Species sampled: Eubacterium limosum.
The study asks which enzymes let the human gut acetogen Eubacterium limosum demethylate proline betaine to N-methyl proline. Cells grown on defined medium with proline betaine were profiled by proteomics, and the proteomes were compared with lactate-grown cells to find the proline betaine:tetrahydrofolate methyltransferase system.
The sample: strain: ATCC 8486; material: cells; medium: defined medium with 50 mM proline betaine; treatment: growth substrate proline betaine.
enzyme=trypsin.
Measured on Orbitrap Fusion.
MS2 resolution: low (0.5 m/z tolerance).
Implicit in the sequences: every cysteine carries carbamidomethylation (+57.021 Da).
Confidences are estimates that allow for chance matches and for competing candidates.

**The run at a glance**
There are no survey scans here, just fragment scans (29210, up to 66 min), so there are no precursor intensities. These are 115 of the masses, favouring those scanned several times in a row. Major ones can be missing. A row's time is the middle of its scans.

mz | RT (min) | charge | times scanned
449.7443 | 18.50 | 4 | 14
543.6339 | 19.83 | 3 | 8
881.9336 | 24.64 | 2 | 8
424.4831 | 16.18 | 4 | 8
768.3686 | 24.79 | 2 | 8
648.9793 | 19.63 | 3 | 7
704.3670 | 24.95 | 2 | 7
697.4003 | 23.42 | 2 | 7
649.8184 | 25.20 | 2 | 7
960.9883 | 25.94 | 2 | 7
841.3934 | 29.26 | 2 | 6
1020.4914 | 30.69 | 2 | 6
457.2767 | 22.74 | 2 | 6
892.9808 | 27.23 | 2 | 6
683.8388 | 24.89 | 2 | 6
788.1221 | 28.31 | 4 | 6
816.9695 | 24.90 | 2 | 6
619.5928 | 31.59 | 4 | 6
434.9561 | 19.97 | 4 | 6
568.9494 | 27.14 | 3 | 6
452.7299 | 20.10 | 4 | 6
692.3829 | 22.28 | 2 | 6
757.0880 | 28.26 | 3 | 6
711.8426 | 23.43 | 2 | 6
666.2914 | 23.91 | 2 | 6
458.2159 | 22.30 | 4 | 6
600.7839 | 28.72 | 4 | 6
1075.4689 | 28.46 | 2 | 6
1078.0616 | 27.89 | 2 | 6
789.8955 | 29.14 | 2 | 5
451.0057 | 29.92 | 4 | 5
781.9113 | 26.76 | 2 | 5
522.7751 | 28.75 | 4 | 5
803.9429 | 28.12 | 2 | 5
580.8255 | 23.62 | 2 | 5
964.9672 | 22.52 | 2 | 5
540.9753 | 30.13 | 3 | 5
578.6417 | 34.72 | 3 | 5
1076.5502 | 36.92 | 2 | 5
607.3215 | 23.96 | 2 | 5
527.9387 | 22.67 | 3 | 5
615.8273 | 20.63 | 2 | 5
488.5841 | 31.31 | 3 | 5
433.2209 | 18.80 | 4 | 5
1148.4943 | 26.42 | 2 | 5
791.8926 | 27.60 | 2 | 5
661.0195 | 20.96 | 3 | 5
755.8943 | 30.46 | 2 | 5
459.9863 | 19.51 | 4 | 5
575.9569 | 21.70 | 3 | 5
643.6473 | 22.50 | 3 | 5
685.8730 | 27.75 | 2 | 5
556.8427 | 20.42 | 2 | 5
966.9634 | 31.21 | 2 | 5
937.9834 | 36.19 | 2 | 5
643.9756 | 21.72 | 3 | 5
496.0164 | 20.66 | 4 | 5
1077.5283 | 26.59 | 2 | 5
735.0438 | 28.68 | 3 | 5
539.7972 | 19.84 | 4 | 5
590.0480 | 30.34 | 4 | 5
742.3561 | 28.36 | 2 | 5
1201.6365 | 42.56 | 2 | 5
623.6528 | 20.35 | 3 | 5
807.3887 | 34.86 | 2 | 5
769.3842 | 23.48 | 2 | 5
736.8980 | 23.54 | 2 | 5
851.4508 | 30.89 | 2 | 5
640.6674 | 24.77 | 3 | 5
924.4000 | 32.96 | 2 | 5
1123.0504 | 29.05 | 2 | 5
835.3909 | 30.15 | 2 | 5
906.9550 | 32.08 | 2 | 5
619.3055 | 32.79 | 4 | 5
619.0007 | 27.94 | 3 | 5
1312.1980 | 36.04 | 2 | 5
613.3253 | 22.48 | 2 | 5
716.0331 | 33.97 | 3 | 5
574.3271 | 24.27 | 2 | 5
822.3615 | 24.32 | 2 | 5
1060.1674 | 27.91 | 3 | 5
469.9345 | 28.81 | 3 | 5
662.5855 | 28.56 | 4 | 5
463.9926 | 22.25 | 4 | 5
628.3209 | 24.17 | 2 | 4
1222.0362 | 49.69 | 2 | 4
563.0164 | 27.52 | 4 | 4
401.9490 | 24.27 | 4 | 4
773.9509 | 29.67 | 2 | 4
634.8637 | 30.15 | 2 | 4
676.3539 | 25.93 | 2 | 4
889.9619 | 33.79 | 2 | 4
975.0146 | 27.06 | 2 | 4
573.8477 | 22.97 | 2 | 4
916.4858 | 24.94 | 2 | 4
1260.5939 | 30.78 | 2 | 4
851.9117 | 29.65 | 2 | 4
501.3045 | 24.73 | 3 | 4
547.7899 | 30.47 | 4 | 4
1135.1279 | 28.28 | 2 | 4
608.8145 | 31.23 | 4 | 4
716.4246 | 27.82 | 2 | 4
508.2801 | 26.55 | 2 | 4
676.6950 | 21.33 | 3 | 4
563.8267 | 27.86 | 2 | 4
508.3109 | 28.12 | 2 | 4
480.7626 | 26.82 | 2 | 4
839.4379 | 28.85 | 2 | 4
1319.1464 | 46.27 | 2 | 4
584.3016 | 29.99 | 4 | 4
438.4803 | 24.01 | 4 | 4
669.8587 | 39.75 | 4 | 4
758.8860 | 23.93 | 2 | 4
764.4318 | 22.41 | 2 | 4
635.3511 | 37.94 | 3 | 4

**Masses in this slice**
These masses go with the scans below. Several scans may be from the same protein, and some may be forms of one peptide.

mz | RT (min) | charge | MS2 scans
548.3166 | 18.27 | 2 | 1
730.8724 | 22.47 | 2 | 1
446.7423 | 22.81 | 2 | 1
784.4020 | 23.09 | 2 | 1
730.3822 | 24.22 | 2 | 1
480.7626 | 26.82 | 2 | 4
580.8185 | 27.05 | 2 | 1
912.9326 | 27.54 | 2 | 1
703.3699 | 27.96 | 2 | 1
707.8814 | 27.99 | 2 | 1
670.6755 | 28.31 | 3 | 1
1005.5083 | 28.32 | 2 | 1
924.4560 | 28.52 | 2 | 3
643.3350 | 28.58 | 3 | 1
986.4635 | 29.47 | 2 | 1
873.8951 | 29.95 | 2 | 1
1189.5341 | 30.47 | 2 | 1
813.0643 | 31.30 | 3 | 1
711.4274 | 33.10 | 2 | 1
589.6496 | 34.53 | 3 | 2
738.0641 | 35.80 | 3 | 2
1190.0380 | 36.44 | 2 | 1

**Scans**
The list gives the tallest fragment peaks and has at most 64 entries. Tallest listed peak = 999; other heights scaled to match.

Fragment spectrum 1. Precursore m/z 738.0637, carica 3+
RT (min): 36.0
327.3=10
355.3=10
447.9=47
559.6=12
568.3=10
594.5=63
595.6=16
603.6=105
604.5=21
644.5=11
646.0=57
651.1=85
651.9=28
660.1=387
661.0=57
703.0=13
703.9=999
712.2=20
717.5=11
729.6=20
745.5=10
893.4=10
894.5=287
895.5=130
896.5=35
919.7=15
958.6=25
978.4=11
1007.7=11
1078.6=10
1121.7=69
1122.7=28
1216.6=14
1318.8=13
Suggested sequence: EQLGTGHAVLQALPFFENLK, 90%
From: Bifunctional protein GlmU (glmU, A0AAC9QTF8)
Peak labels: b12-H2O++ at 594.5, b12++ at 603.6, b13-H2O++ at 651.1, b13++ at 660.1, y7 at 894.5, y7 isotope at 895.5

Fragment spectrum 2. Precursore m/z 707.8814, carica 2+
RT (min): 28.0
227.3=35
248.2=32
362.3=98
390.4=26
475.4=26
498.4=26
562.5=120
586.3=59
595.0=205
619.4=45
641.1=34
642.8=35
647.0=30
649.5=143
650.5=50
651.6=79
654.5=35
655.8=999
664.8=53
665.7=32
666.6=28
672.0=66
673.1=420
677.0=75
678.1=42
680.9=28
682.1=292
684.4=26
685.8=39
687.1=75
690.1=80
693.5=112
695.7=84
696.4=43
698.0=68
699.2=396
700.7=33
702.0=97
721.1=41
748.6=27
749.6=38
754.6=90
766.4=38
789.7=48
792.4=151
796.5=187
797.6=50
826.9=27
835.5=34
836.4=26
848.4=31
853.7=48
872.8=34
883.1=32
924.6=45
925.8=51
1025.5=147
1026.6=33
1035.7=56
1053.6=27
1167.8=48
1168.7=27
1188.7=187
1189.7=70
Suggested sequence: ILYTQFSSINTK, 99%
From: TolB protein (B2M23_14080, A0AAC9QVQ4)
Peak labels: b2 at 227.3, y2 at 248.2, y3 at 362.3, b3 at 390.4, y4 at 475.4, y5 at 562.5, y10++ at 595.0, b5 at 619.4, y6 at 649.5, y6 isotope at 650.5, precursor-H2O++ at 699.2, b6-NH3 at 749.6, b6 at 766.4, y7 at 796.5, y7 isotope at 797.6, b7-H2O at 835.5, b7 at 853.7, y8 at 924.6, y9 at 1025.5, y9 isotope at 1026.6, b9-H2O at 1035.7, b9 at 1053.6, b10 at 1167.8, b10 isotope at 1168.7, y10 at 1188.7, y10 isotope at 1189.7

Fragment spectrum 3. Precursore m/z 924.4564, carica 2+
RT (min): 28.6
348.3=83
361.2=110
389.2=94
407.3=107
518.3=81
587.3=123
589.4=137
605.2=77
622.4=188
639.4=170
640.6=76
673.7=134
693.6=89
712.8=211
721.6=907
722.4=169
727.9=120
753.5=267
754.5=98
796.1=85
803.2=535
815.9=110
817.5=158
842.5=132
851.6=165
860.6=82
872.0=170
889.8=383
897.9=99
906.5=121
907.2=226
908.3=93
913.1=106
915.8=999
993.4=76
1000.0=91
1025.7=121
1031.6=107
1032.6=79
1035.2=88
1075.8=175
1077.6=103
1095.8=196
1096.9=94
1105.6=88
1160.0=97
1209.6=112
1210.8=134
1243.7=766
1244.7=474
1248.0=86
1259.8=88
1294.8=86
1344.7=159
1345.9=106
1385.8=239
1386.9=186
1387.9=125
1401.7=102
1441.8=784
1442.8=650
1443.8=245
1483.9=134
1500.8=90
Suggested sequence: VGSYPTPDVDDIAAVNSK, 99%
From: Bifunctional protein GlmU (glmU, A0AAC9QTF8)
Peak labels: y3 at 348.3, b4-H2O at 389.2, b4 at 407.3, y5 at 518.3, b6-H2O at 587.3, y6 at 589.4, b6 at 605.2, y12++ at 622.4, y14++ at 721.6, y15++ at 803.2, b8 or y8 at 817.5, precursor-H2O++ at 915.8, y10 or b10 at 1031.6, y12 at 1243.7, y12 isotope at 1244.7, b12 at 1259.8, y13 at 1344.7, y13 isotope at 1345.9, b14 at 1401.7, y14 at 1441.8, y14 isotope at 1442.8, b15 at 1500.8

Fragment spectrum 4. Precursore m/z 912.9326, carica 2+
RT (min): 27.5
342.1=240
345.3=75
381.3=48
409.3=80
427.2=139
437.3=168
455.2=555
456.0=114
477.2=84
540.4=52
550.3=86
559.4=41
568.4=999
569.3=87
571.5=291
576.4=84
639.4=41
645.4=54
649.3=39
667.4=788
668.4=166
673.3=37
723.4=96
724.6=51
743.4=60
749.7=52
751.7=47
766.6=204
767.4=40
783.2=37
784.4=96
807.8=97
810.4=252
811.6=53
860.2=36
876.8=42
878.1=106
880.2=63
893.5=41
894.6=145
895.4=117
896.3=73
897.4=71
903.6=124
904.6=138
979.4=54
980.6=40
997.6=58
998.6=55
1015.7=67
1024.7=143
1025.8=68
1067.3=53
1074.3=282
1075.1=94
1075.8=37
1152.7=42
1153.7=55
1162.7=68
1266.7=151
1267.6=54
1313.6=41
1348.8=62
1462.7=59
Suggested sequence: VSENENQLTSFVNSEK, 99%
From: TolB protein (B2M23_14080, A0AAC9QVQ4)
Peak labels: y3-H2O at 345.3, y4 at 477.2, y5 at 576.4, a6 at 645.4, b6 at 673.3, y6 at 723.4, y6 isotope at 724.6, b7-NH3 at 784.4, y7 at 810.4, y7 isotope at 811.6, y8-H2O at 893.5, y8-NH3 at 894.6, b9-H2O at 997.6, b9 at 1015.7, y9 at 1024.7, y9 isotope at 1025.8, y10 at 1152.7, y11 at 1266.7, y11 isotope at 1267.6, b12 at 1348.8, b13 at 1462.7

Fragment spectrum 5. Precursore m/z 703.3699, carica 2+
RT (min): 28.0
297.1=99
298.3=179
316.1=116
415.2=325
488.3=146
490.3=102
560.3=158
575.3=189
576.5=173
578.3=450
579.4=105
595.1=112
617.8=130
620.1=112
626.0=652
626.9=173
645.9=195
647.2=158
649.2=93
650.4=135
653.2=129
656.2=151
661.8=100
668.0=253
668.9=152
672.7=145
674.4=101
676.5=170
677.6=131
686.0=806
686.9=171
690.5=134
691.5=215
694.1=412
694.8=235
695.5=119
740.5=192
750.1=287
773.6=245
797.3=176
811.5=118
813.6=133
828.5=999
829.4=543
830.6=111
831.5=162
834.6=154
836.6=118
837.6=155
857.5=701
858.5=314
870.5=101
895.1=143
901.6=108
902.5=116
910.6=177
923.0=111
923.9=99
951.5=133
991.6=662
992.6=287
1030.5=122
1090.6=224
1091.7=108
Suggested sequence: DTVVYPGVITEGR, 99%
From: Bifunctional protein GlmU (glmU, A0AAC9QTF8)
Peak labels: b3 at 316.1, b4 at 415.2, b5-H2O at 560.3, y5 at 575.3, b5 at 578.3, b5 isotope at 579.4, y12++ at 645.9, y6 at 674.4, precursor-H2O++ at 694.1, y8 at 828.5, y8 isotope at 829.4, b8 at 831.5, y9 at 991.6, y9 isotope at 992.6, y10 at 1090.6, y10 isotope at 1091.7

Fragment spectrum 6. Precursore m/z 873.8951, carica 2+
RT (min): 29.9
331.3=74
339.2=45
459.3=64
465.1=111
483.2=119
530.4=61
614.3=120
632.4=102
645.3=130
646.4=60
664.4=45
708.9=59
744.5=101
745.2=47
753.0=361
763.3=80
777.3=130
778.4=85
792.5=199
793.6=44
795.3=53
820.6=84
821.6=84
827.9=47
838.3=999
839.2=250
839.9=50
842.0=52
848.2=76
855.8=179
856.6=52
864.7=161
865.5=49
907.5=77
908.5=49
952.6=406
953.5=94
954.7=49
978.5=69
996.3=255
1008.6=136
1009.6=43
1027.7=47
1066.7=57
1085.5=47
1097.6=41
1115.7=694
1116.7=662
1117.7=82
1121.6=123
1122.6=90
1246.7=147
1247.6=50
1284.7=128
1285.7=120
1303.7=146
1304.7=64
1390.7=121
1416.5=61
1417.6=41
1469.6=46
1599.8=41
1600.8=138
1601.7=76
Suggested sequence: EINSGMYCFDAQALK, 99%
From: Bifunctional protein GlmU (glmU, A0AAC9QTF8)
Peak labels: y3 at 331.3, b3-H2O at 339.2, y4 at 459.3, b5-H2O at 483.2, y5 at 530.4, b6-H2O at 614.3, b6 at 632.4, y6 at 645.3, y6 isotope at 646.4, y13++ at 753.0, b7-H2O at 777.3, y7 at 792.5, y7 isotope at 793.6, b7 at 795.3, y8 at 952.6, y8 isotope at 953.5, b9-NH3 at 1085.5, y9-H2O at 1097.6, y9 at 1115.7, y10 at 1246.7, y10 isotope at 1247.6, y11 at 1303.7, y11 isotope at 1304.7, y12 at 1390.7, b12 at 1416.5, b12 isotope at 1417.6, b13-H2O at 1469.6, y14-H2O at 1599.8, b14 at 1600.8, b14 isotope at 1601.7

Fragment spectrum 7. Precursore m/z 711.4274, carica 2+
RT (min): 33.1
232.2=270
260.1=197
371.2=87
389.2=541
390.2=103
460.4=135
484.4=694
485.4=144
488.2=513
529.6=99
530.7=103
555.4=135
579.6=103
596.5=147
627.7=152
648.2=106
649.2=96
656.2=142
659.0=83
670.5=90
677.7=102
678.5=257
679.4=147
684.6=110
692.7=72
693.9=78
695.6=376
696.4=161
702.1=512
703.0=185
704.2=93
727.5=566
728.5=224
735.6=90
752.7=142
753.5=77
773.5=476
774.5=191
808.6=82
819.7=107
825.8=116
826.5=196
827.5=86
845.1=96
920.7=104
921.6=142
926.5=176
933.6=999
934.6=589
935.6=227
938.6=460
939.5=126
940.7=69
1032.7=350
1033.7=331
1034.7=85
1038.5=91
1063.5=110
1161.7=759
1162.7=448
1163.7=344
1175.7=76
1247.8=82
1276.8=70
Suggested sequence: GNVLVLVGDAPLVR, 99%
From: Bifunctional protein GlmU (glmU, A0AAC9QTF8)
Peak labels: y4 at 484.4, y4 isotope at 485.4, y5 at 555.4, b6 at 596.5, y6 at 670.5, b7-NH3 at 678.5, b7-NH3 isotope at 679.4, b7 at 695.6, b7 isotope at 696.4, precursor-H2O++ at 702.1, y7 at 727.5, y7 isotope at 728.5, b8-NH3 at 735.6, y8 at 826.5, y8 isotope at 827.5, b10-NH3 or y9-H2O at 921.6, b10 at 938.6, b10 isotope at 939.5, y10 at 1038.5, b13 at 1247.8

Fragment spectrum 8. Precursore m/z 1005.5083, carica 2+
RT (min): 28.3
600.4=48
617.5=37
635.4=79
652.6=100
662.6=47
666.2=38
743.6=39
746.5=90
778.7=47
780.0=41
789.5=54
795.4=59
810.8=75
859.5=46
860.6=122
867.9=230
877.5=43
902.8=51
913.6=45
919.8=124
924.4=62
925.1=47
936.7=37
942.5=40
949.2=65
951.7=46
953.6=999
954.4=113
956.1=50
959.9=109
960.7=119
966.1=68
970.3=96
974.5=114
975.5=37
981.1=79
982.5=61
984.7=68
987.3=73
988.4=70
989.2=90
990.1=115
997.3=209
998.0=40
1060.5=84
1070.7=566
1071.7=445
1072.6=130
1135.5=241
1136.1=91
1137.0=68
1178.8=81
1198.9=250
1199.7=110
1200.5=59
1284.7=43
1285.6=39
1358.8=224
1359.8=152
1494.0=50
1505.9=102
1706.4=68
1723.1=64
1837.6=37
Suggested sequence: YLNNFCKPINEVTEIR, 99%
From: Methyltransferase domain-containing protein (B2M23_09740, A0AAC9W329)
Peak labels: y5 at 617.5, b5-NH3 at 635.4, b5 at 652.6, y6 at 746.5, b6-NH3 at 795.4, y13++ at 810.8, y7 at 860.6, y9 at 1070.7, y9 isotope at 1071.7, y10 at 1198.9, y10 isotope at 1199.7, y11 at 1358.8, y11 isotope at 1359.8, y12 at 1505.9, b14 at 1723.1

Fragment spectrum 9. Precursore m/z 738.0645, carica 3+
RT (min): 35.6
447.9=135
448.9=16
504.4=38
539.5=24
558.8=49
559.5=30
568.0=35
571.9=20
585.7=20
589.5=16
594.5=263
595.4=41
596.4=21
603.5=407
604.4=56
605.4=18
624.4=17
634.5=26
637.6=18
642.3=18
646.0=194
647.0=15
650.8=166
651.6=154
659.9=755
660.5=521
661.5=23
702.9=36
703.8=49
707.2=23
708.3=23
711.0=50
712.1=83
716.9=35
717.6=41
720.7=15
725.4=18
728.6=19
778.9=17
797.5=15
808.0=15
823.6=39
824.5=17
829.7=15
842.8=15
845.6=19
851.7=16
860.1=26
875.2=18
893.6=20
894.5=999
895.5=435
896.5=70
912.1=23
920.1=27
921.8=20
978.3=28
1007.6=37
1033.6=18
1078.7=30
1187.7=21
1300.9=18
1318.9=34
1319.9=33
The same precursor as scan 1 and at about the same time. Recurring here: that scan's b12++, b13++ and y7.
Suggested sequence: EQLGTGHAVLQALPFFENLK, 98%
From: Bifunctional protein GlmU (glmU, A0AAC9QTF8)
Peak labels: b11++ at 568.0, b12-H2O++ at 594.5, b12++ at 603.5, b13-H2O++ or y5 at 650.8, b13++ at 659.9, b9 at 893.6, y7 at 894.5, y7 isotope at 895.5, b17++ at 920.1, y18++ at 978.3, y8 at 1007.6, y9 at 1078.7, b12-H2O at 1187.7, b13 at 1318.9

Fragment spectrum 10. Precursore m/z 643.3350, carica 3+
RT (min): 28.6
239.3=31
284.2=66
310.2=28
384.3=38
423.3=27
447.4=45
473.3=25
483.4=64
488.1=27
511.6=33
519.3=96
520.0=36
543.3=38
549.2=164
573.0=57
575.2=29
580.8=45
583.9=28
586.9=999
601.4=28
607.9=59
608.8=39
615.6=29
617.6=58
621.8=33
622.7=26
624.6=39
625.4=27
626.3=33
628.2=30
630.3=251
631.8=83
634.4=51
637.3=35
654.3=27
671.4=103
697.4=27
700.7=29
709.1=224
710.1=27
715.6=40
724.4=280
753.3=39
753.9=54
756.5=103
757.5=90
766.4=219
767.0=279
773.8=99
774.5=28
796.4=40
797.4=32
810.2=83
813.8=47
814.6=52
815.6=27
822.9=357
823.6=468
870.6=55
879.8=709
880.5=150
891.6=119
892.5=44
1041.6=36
Suggested sequence: GIIIDHIESGHGFEIYK, 99%
From: Aspartate carbamoyltransferase regulatory subunit (B2M23_05790, A0AAC9W2N8)
Peak labels: b3 at 284.2, y2 at 310.2, y3 at 423.3, y9++ at 519.3, y14+++ at 549.2, y10++ at 583.9, b11++ or y15+++ at 586.9, b12++ at 615.6, y12++ at 709.1, y6 at 756.5, y13++ at 766.4, b15++ at 810.2, y14++ at 822.9, y15++ at 879.8, b8 or b16++ at 891.6

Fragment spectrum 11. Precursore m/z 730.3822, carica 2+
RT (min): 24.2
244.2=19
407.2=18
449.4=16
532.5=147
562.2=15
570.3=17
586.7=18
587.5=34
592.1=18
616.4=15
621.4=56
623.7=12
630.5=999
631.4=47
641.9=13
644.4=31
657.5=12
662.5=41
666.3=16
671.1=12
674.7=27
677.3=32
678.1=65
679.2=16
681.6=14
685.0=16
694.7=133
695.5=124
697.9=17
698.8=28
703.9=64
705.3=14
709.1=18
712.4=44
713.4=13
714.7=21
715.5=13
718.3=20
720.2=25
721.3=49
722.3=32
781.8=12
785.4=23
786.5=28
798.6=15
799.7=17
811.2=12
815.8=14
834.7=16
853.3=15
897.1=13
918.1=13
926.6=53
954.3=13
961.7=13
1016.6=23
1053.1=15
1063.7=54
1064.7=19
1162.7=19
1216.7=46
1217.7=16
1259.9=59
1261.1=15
Suggested sequence: SIPVHDIQYYPK, 99%
From: TolB protein (B2M23_14080, A0AAC9QVQ4)
Peak labels: y8++ at 532.5, y10++ at 630.5, y11-H2O++ at 678.1, y5 at 698.8, y7 at 926.6, y8 at 1063.7, y8 isotope at 1064.7, b10 at 1216.7, b10 isotope at 1217.7, y10 at 1259.9

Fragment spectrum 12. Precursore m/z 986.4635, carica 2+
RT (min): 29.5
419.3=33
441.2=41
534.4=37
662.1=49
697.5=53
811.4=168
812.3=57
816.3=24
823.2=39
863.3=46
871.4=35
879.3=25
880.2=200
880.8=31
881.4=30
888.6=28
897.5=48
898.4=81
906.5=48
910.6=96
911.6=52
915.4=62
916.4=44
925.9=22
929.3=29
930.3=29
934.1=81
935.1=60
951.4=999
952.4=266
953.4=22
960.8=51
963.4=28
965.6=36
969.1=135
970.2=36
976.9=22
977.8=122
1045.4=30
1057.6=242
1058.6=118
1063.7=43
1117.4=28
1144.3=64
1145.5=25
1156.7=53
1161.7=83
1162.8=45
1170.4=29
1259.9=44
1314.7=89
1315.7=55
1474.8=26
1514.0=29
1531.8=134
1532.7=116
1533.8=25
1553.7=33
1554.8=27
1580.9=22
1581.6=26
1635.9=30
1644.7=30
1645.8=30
Suggested sequence: NVNLGCGTVFVNYDGTNK, 99%
From: Bifunctional protein GlmU (glmU, A0AAC9QTF8)
Peak labels: y4 at 419.3, y5 at 534.4, y7 at 811.4, y7 isotope at 812.3, b8 at 816.3, y16++ at 880.2, b9-H2O at 897.5, b9-NH3 at 898.4, y8 at 910.6, y8 isotope at 911.6, b9 at 915.4, b9 isotope at 916.4, precursor-H2O++ at 977.8, y9 at 1057.6, y9 isotope at 1058.6, y10 at 1156.7, b11 at 1161.7, b11 isotope at 1162.8, y12 at 1314.7, y12 isotope at 1315.7, y13 at 1474.8, y14 at 1531.8, y14 isotope at 1532.7, b14 at 1553.7, b14 isotope at 1554.8

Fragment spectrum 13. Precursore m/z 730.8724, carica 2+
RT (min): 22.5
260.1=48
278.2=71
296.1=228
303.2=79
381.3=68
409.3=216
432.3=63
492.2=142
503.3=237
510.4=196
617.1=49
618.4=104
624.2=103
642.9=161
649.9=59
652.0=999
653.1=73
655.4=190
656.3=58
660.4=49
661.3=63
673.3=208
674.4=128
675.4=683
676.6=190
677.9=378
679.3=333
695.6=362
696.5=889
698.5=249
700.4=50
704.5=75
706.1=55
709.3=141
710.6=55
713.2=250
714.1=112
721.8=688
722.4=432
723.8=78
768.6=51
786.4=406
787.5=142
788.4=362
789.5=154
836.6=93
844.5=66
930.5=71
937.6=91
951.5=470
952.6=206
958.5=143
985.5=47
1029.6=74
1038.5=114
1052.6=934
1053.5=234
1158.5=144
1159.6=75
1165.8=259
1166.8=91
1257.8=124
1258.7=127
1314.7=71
Suggested sequence: ASHLTYIGDAEVGK, 99%
From: Bifunctional protein GlmU (glmU, A0AAC9QTF8)
Peak labels: b3-H2O at 278.2, b3 at 296.1, y3 at 303.2, a4 at 381.3, b4 at 409.3, y4 at 432.3, b5-H2O at 492.2, y5 at 503.3, b5 at 510.4, y6 at 618.4, y12-H2O++ at 642.9, y12++ at 652.0, b6-H2O at 655.4, b6 at 673.3, y7 at 675.4, y7 isotope at 676.6, y13++ at 695.6, precursor-H2O++ at 721.8, b7-H2O at 768.6, b7 at 786.4, b7 isotope at 787.5, y8 at 788.4, y8 isotope at 789.5, a9 at 930.5, y9 at 951.5, y9 isotope at 952.6, b9 at 958.5, b10 at 1029.6, y10 at 1052.6, y10 isotope at 1053.5, b11 at 1158.5, b11 isotope at 1159.6, y11 at 1165.8, y11 isotope at 1166.8, b12 at 1257.8, b13 at 1314.7

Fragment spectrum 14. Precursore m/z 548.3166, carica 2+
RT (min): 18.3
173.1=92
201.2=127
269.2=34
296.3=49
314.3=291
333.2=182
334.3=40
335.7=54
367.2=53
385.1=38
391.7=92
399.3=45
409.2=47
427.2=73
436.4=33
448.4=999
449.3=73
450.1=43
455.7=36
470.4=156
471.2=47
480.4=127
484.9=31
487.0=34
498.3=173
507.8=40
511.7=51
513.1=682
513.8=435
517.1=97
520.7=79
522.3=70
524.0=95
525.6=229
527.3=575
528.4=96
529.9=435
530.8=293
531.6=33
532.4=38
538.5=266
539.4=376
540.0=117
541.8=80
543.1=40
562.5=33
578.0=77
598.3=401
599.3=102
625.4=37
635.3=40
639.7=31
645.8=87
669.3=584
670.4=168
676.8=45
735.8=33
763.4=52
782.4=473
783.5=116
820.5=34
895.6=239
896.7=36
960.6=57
Suggested sequence: TVILAAGHGTR, 99%
From: Bifunctional protein GlmU (glmU, A0AAC9QTF8)
Peak labels: a2 at 173.1, b2 at 201.2, b3-H2O at 296.3, b3 at 314.3, y3 at 333.2, y8++ at 391.7, a4 at 399.3, b4-H2O at 409.2, b4 at 427.2, y9++ at 448.4, y4 at 470.4, y4 isotope at 471.2, b5-H2O at 480.4, b5 at 498.3, y5 at 527.3, y5 isotope at 528.4, precursor-H2O++ at 539.4, y6 at 598.3, y6 isotope at 599.3, y7 at 669.3, y7 isotope at 670.4, b8 at 763.4, y8 at 782.4, y8 isotope at 783.5, b9 at 820.5, y9 at 895.6, y9 isotope at 896.7

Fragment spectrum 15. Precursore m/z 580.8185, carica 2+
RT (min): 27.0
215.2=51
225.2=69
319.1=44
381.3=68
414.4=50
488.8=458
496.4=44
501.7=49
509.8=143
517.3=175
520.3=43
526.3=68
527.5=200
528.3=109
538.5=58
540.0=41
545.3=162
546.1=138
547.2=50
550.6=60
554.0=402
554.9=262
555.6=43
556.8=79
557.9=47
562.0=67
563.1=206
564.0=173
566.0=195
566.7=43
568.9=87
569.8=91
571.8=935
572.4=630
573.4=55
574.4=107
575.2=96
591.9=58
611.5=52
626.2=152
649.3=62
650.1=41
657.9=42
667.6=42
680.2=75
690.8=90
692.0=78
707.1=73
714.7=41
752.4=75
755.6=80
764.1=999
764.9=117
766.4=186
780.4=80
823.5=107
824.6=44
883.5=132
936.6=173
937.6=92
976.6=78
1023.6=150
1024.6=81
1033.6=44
Suggested sequence: HSISLLEFSK, 99%
From: 4Fe-4S ferredoxin-type domain-containing protein (B2M23_10105, A0AAC9QUL8)
Peak labels: b2 at 225.2, y3 at 381.3, b5-H2O at 520.3, b5 at 538.5, precursor-H2O++ at 571.8, b7 at 780.4, y7 at 823.5, y7 isotope at 824.6, y8 at 936.6, y8 isotope at 937.6, y9 at 1023.6, y9 isotope at 1024.6

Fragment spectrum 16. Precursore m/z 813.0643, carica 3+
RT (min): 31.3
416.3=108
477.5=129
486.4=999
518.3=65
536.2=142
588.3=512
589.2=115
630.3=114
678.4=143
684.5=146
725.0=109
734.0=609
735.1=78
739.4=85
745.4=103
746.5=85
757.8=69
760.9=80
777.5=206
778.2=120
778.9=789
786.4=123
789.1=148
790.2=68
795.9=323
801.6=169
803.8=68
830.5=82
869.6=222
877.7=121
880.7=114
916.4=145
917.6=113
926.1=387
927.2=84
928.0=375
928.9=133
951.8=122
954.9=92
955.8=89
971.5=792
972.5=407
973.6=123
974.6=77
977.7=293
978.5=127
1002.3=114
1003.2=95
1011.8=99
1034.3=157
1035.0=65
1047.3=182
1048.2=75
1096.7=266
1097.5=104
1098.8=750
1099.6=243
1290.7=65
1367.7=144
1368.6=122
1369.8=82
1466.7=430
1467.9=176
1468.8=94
Suggested sequence: EGSYVAAGSTITDDVPEDTLAVAR, 90%
From: Bifunctional protein GlmU (glmU, A0AAC9QTF8)
Peak labels: y4 at 416.3, y9++ at 486.4, b5-H2O at 518.3, b5 or y10++ at 536.2, y6 at 630.3, b7 at 678.4, b14++ at 684.5, b15-H2O++ at 725.0, b15++ at 734.0, y7 at 745.4, y14++ at 757.8, y17++ at 880.7, y18++ at 916.4, y19++ at 951.8, b19++ at 954.9, y9 at 971.5, y9 isotope at 972.5, b20++ at 1011.8, b21++ at 1047.3, b22++ at 1096.7, b14 at 1367.7, b14 isotope at 1368.6, b15 at 1466.7, b15 isotope at 1467.9

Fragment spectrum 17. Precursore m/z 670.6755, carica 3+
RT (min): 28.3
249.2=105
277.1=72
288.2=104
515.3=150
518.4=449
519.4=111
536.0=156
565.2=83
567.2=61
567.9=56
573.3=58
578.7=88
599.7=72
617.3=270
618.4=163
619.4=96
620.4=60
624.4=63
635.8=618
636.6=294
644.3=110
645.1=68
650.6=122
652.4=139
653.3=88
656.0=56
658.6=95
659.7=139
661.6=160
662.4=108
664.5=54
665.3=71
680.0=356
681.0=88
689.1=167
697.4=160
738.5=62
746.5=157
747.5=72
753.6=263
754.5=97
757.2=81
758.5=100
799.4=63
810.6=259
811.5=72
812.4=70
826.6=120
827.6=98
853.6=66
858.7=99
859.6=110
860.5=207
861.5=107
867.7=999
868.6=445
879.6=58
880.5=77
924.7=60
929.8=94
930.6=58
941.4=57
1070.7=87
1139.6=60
The same neutral mass as scan 8, in a different charge state and at about the same time. Shared peaks include that scan's b5, y5, y6, y7, y9 and y13++.
Suggested sequence: YLNNFCKPINEVTEIR, 99%
From: Methyltransferase domain-containing protein (B2M23_09740, A0AAC9W329)
Peak labels: a2 at 249.2, b2 at 277.1, y2 at 288.2, y4 at 518.4, y9++ at 536.0, y14+++ at 578.7, y5 at 617.3, b5 at 652.4, y11++ at 680.0, b11++ at 697.4, y6 at 746.5, y6 isotope at 747.5, y12++ at 753.6, y13++ at 810.6, b6 at 812.4, y7 at 860.5, y7 isotope at 861.5, y14++ at 867.7, y9 at 1070.7

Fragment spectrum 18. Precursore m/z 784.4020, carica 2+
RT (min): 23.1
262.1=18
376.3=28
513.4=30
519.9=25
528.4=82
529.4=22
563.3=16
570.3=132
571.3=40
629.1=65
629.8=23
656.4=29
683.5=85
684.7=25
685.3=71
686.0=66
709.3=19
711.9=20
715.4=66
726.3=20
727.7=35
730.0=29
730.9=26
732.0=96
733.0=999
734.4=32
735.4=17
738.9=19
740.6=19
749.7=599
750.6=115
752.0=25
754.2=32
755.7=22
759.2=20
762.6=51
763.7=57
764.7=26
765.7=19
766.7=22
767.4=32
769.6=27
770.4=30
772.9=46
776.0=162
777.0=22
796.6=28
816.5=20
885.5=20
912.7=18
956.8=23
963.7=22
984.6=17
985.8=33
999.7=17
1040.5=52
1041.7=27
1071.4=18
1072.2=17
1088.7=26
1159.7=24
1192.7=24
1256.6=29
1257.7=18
Suggested sequence: VVIGENCIIGHNSR, 99%
From: Bifunctional protein GlmU (glmU, A0AAC9QTF8)
Peak labels: y3 at 376.3, y4 at 513.4, y5 at 570.3, y5 isotope at 571.3, y6 at 683.5, y6 isotope at 684.7, y7 at 796.6, b8 at 885.5, b11 at 1192.7, y11 at 1256.6, y11 isotope at 1257.7

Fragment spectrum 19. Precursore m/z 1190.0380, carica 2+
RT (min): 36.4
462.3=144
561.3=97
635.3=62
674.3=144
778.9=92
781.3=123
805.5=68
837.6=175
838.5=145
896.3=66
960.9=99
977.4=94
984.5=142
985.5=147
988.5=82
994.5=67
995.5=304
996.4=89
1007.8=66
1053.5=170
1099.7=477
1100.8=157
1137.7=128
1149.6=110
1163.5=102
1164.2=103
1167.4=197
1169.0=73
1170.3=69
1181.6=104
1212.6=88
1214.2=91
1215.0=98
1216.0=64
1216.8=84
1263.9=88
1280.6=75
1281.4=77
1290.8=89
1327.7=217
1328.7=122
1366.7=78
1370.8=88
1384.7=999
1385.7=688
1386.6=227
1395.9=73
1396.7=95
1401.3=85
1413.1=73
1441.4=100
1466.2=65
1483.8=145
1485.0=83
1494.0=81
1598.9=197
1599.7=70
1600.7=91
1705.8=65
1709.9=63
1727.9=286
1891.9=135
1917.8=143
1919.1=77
Suggested sequence: CISQYEDVGDIDFYLVDAEK, 99%
From: Aspartate carbamoyltransferase regulatory subunit (B2M23_05790, A0AAC9W2N8)
Peak labels: y4 at 462.3, y5 at 561.3, b5-NH3 at 635.3, y6 at 674.3, b6 at 781.3, y7 at 837.6, b7 at 896.3, b8-H2O at 977.4, y8 at 984.5, b8 at 995.5, b8 isotope at 996.4, y18++ at 1053.5, y9 at 1099.7, y9 isotope at 1100.8, b10-H2O at 1149.6, b10 at 1167.4, y10 at 1212.6, b11 at 1280.6, y11 at 1327.7, y11 isotope at 1328.7, y12-H2O at 1366.7, y12 at 1384.7, y12 isotope at 1385.7, b12 at 1395.9, y13 at 1483.8, y13 isotope at 1485.0, y14 at 1598.9, y14 isotope at 1599.7, b14 at 1705.8, y15-H2O at 1709.9, y15 at 1727.9, b16 at 1917.8

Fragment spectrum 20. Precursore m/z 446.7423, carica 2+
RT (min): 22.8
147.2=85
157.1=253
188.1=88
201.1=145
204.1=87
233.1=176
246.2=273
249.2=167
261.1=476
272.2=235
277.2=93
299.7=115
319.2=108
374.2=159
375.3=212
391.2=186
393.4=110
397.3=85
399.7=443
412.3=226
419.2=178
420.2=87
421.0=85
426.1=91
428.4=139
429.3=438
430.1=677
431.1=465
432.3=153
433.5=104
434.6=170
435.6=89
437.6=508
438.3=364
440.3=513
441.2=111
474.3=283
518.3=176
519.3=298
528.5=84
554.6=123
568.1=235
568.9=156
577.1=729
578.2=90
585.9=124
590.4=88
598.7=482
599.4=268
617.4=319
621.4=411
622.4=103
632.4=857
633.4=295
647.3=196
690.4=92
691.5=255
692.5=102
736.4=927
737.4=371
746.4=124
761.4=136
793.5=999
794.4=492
Suggested sequence: VGDFVEVK, 99%
From: Bifunctional protein GlmU (glmU, A0AAC9QTF8)
Peak labels: y1 at 147.2, b2 at 157.1, y2 at 246.2, b3 at 272.2, y3 at 375.3, y7++ at 397.3, b4 at 419.2, precursor-H2O++ at 437.6, y4 at 474.3, b5 at 518.3, y5 at 621.4, y5 isotope at 622.4, b6 at 647.3, y6 at 736.4, y6 isotope at 737.4, b7 at 746.4, y7 at 793.5, y7 isotope at 794.4

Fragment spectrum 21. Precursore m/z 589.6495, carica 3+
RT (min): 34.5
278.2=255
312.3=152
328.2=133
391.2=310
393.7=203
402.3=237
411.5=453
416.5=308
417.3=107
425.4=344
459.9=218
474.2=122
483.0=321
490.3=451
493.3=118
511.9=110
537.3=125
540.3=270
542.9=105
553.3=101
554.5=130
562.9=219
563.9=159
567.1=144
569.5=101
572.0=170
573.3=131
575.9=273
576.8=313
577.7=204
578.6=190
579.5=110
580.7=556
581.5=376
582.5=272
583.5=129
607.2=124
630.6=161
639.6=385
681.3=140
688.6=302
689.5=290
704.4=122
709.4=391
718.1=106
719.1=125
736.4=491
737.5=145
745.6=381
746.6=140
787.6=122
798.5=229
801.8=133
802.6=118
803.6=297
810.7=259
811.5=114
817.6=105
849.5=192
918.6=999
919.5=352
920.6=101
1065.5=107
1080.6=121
Suggested sequence: ELHLNEIDDVVVLMK, 99%
From: Aspartate carbamoyltransferase regulatory subunit (B2M23_05790, A0AAC9W2N8)
Peak labels: y2 at 278.2, y3 at 391.2, y7++ at 402.3, b7-H2O++ at 416.5, b7++ at 425.4, y8++ at 459.9, b8++ at 483.0, y4 at 490.3, b4 at 493.3, b9++ at 540.3, y10++ at 580.7, b11++ at 639.6, y6 at 688.6, b6 at 736.4, b6 isotope at 737.5, b13++ at 745.6, y7 at 803.6, b7 at 849.5, y8 at 918.6, y8 isotope at 919.5

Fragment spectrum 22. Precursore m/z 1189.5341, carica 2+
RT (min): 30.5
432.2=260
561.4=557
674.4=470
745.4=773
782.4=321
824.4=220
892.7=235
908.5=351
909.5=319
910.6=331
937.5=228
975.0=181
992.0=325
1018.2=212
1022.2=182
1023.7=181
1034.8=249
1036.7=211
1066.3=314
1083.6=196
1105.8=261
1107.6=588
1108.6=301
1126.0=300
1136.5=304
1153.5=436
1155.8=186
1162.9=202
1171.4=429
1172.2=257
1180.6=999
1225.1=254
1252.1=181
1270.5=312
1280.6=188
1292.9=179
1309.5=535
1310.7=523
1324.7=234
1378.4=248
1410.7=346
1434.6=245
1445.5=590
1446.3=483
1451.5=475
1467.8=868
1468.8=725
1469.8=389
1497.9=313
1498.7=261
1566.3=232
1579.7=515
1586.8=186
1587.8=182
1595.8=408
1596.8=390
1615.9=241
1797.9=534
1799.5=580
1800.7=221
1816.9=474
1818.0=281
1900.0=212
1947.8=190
Suggested sequence: unassigned

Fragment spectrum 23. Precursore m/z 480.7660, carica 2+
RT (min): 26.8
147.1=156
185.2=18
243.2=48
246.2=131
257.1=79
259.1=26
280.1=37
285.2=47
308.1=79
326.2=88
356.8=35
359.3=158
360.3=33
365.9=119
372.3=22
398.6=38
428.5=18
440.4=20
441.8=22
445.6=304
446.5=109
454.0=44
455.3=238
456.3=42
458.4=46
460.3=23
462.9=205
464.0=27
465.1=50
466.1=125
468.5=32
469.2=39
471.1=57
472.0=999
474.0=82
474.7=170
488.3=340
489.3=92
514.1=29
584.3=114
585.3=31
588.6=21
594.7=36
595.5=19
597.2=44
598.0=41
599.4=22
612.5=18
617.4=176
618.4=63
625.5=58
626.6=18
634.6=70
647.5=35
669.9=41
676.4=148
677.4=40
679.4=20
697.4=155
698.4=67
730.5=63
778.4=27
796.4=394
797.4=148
Suggested sequence: ETLEELVK, 99%
From: Bifunctional protein GlmU (glmU, A0AAC9QTF8)
Peak labels: y1 at 147.1, y2 at 246.2, b3-H2O at 326.2, y3 at 359.3, y3 isotope at 360.3, y6++ at 365.9, b4-H2O at 455.3, b4-H2O isotope at 456.3, precursor-H2O++ at 472.0, y4 at 488.3, y4 isotope at 489.3, b5-H2O at 584.3, b5-H2O isotope at 585.3, y5-H2O at 599.4, y5 at 617.4, y5 isotope at 618.4, b6-H2O at 697.4, b6-H2O isotope at 698.4, y6 at 730.5, b7-H2O at 796.4, b7-H2O isotope at 797.4

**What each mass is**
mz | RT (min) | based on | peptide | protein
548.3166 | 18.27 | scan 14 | TVILAAGHGTR | glmU
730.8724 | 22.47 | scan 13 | ASHLTYIGDAEVGK | glmU
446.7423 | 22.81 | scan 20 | VGDFVEVK | glmU
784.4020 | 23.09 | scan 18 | VVIGENCIIGHNSR | glmU
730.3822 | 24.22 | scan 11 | SIPVHDIQYYPK | TolB protein (A0AAC9QVQ4)
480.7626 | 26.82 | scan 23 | ETLEELVK | glmU
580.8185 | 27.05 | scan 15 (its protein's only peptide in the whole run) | HSISLLEFSK | 4Fe-4S ferredoxin-type domain-containing protein (A0AAC9QUL8) (rests on one peptide)
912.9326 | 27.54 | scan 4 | VSENENQLTSFVNSEK | TolB protein (A0AAC9QVQ4)
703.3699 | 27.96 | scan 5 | DTVVYPGVITEGR | glmU
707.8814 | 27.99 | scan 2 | ILYTQFSSINTK | TolB protein (A0AAC9QVQ4)
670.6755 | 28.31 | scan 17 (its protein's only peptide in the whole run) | YLNNFCKPINEVTEIR | Methyltransferase domain-containing protein (A0AAC9W329) (rests on one peptide)
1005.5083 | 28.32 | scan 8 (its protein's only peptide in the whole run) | YLNNFCKPINEVTEIR | Methyltransferase domain-containing protein (A0AAC9W329) (rests on one peptide)
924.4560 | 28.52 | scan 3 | VGSYPTPDVDDIAAVNSK | glmU
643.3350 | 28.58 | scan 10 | GIIIDHIESGHGFEIYK | Aspartate carbamoyltransferase regulatory subunit (A0AAC9W2N8)
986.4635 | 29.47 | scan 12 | NVNLGCGTVFVNYDGTNK | glmU
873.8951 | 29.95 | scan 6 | EINSGMYCFDAQALK | glmU
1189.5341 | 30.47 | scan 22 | unknown | -
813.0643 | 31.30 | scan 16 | EGSYVAAGSTITDDVPEDTLAVAR | glmU
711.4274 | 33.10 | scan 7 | GNVLVLVGDAPLVR | glmU
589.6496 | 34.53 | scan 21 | ELHLNEIDDVVVLMK | Aspartate carbamoyltransferase regulatory subunit (A0AAC9W2N8)
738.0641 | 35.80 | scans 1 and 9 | EQLGTGHAVLQALPFFENLK | glmU
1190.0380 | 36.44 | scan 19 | CISQYEDVGDIDFYLVDAEK | Aspartate carbamoyltransferase regulatory subunit (A0AAC9W2N8)

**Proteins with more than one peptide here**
- Scans 1, 3, 5, 6, 7, 9, 12, 13, 14, 16, 18, 20 and 23: 12 peptides of Bifunctional protein GlmU (glmU, A0AAC9QTF8). These scans cover residues 6-16, 75-108, 110-117, 167-181, 212-229, 271-297, 343-350, 360-391 and 416-439 of its 460 residues.
- Scans 2, 4 and 11: 3 peptides of TolB protein (B2M23_14080, A0AAC9QVQ4). These scans cover residues 92-107, 197-208 and 303-314 of its 382 residues.
- Scans 10, 19 and 21: 3 peptides of Aspartate carbamoyltransferase regulatory subunit (B2M23_05790, A0AAC9W2N8). These scans cover residues 10-41 and 107-126 of its 143 residues.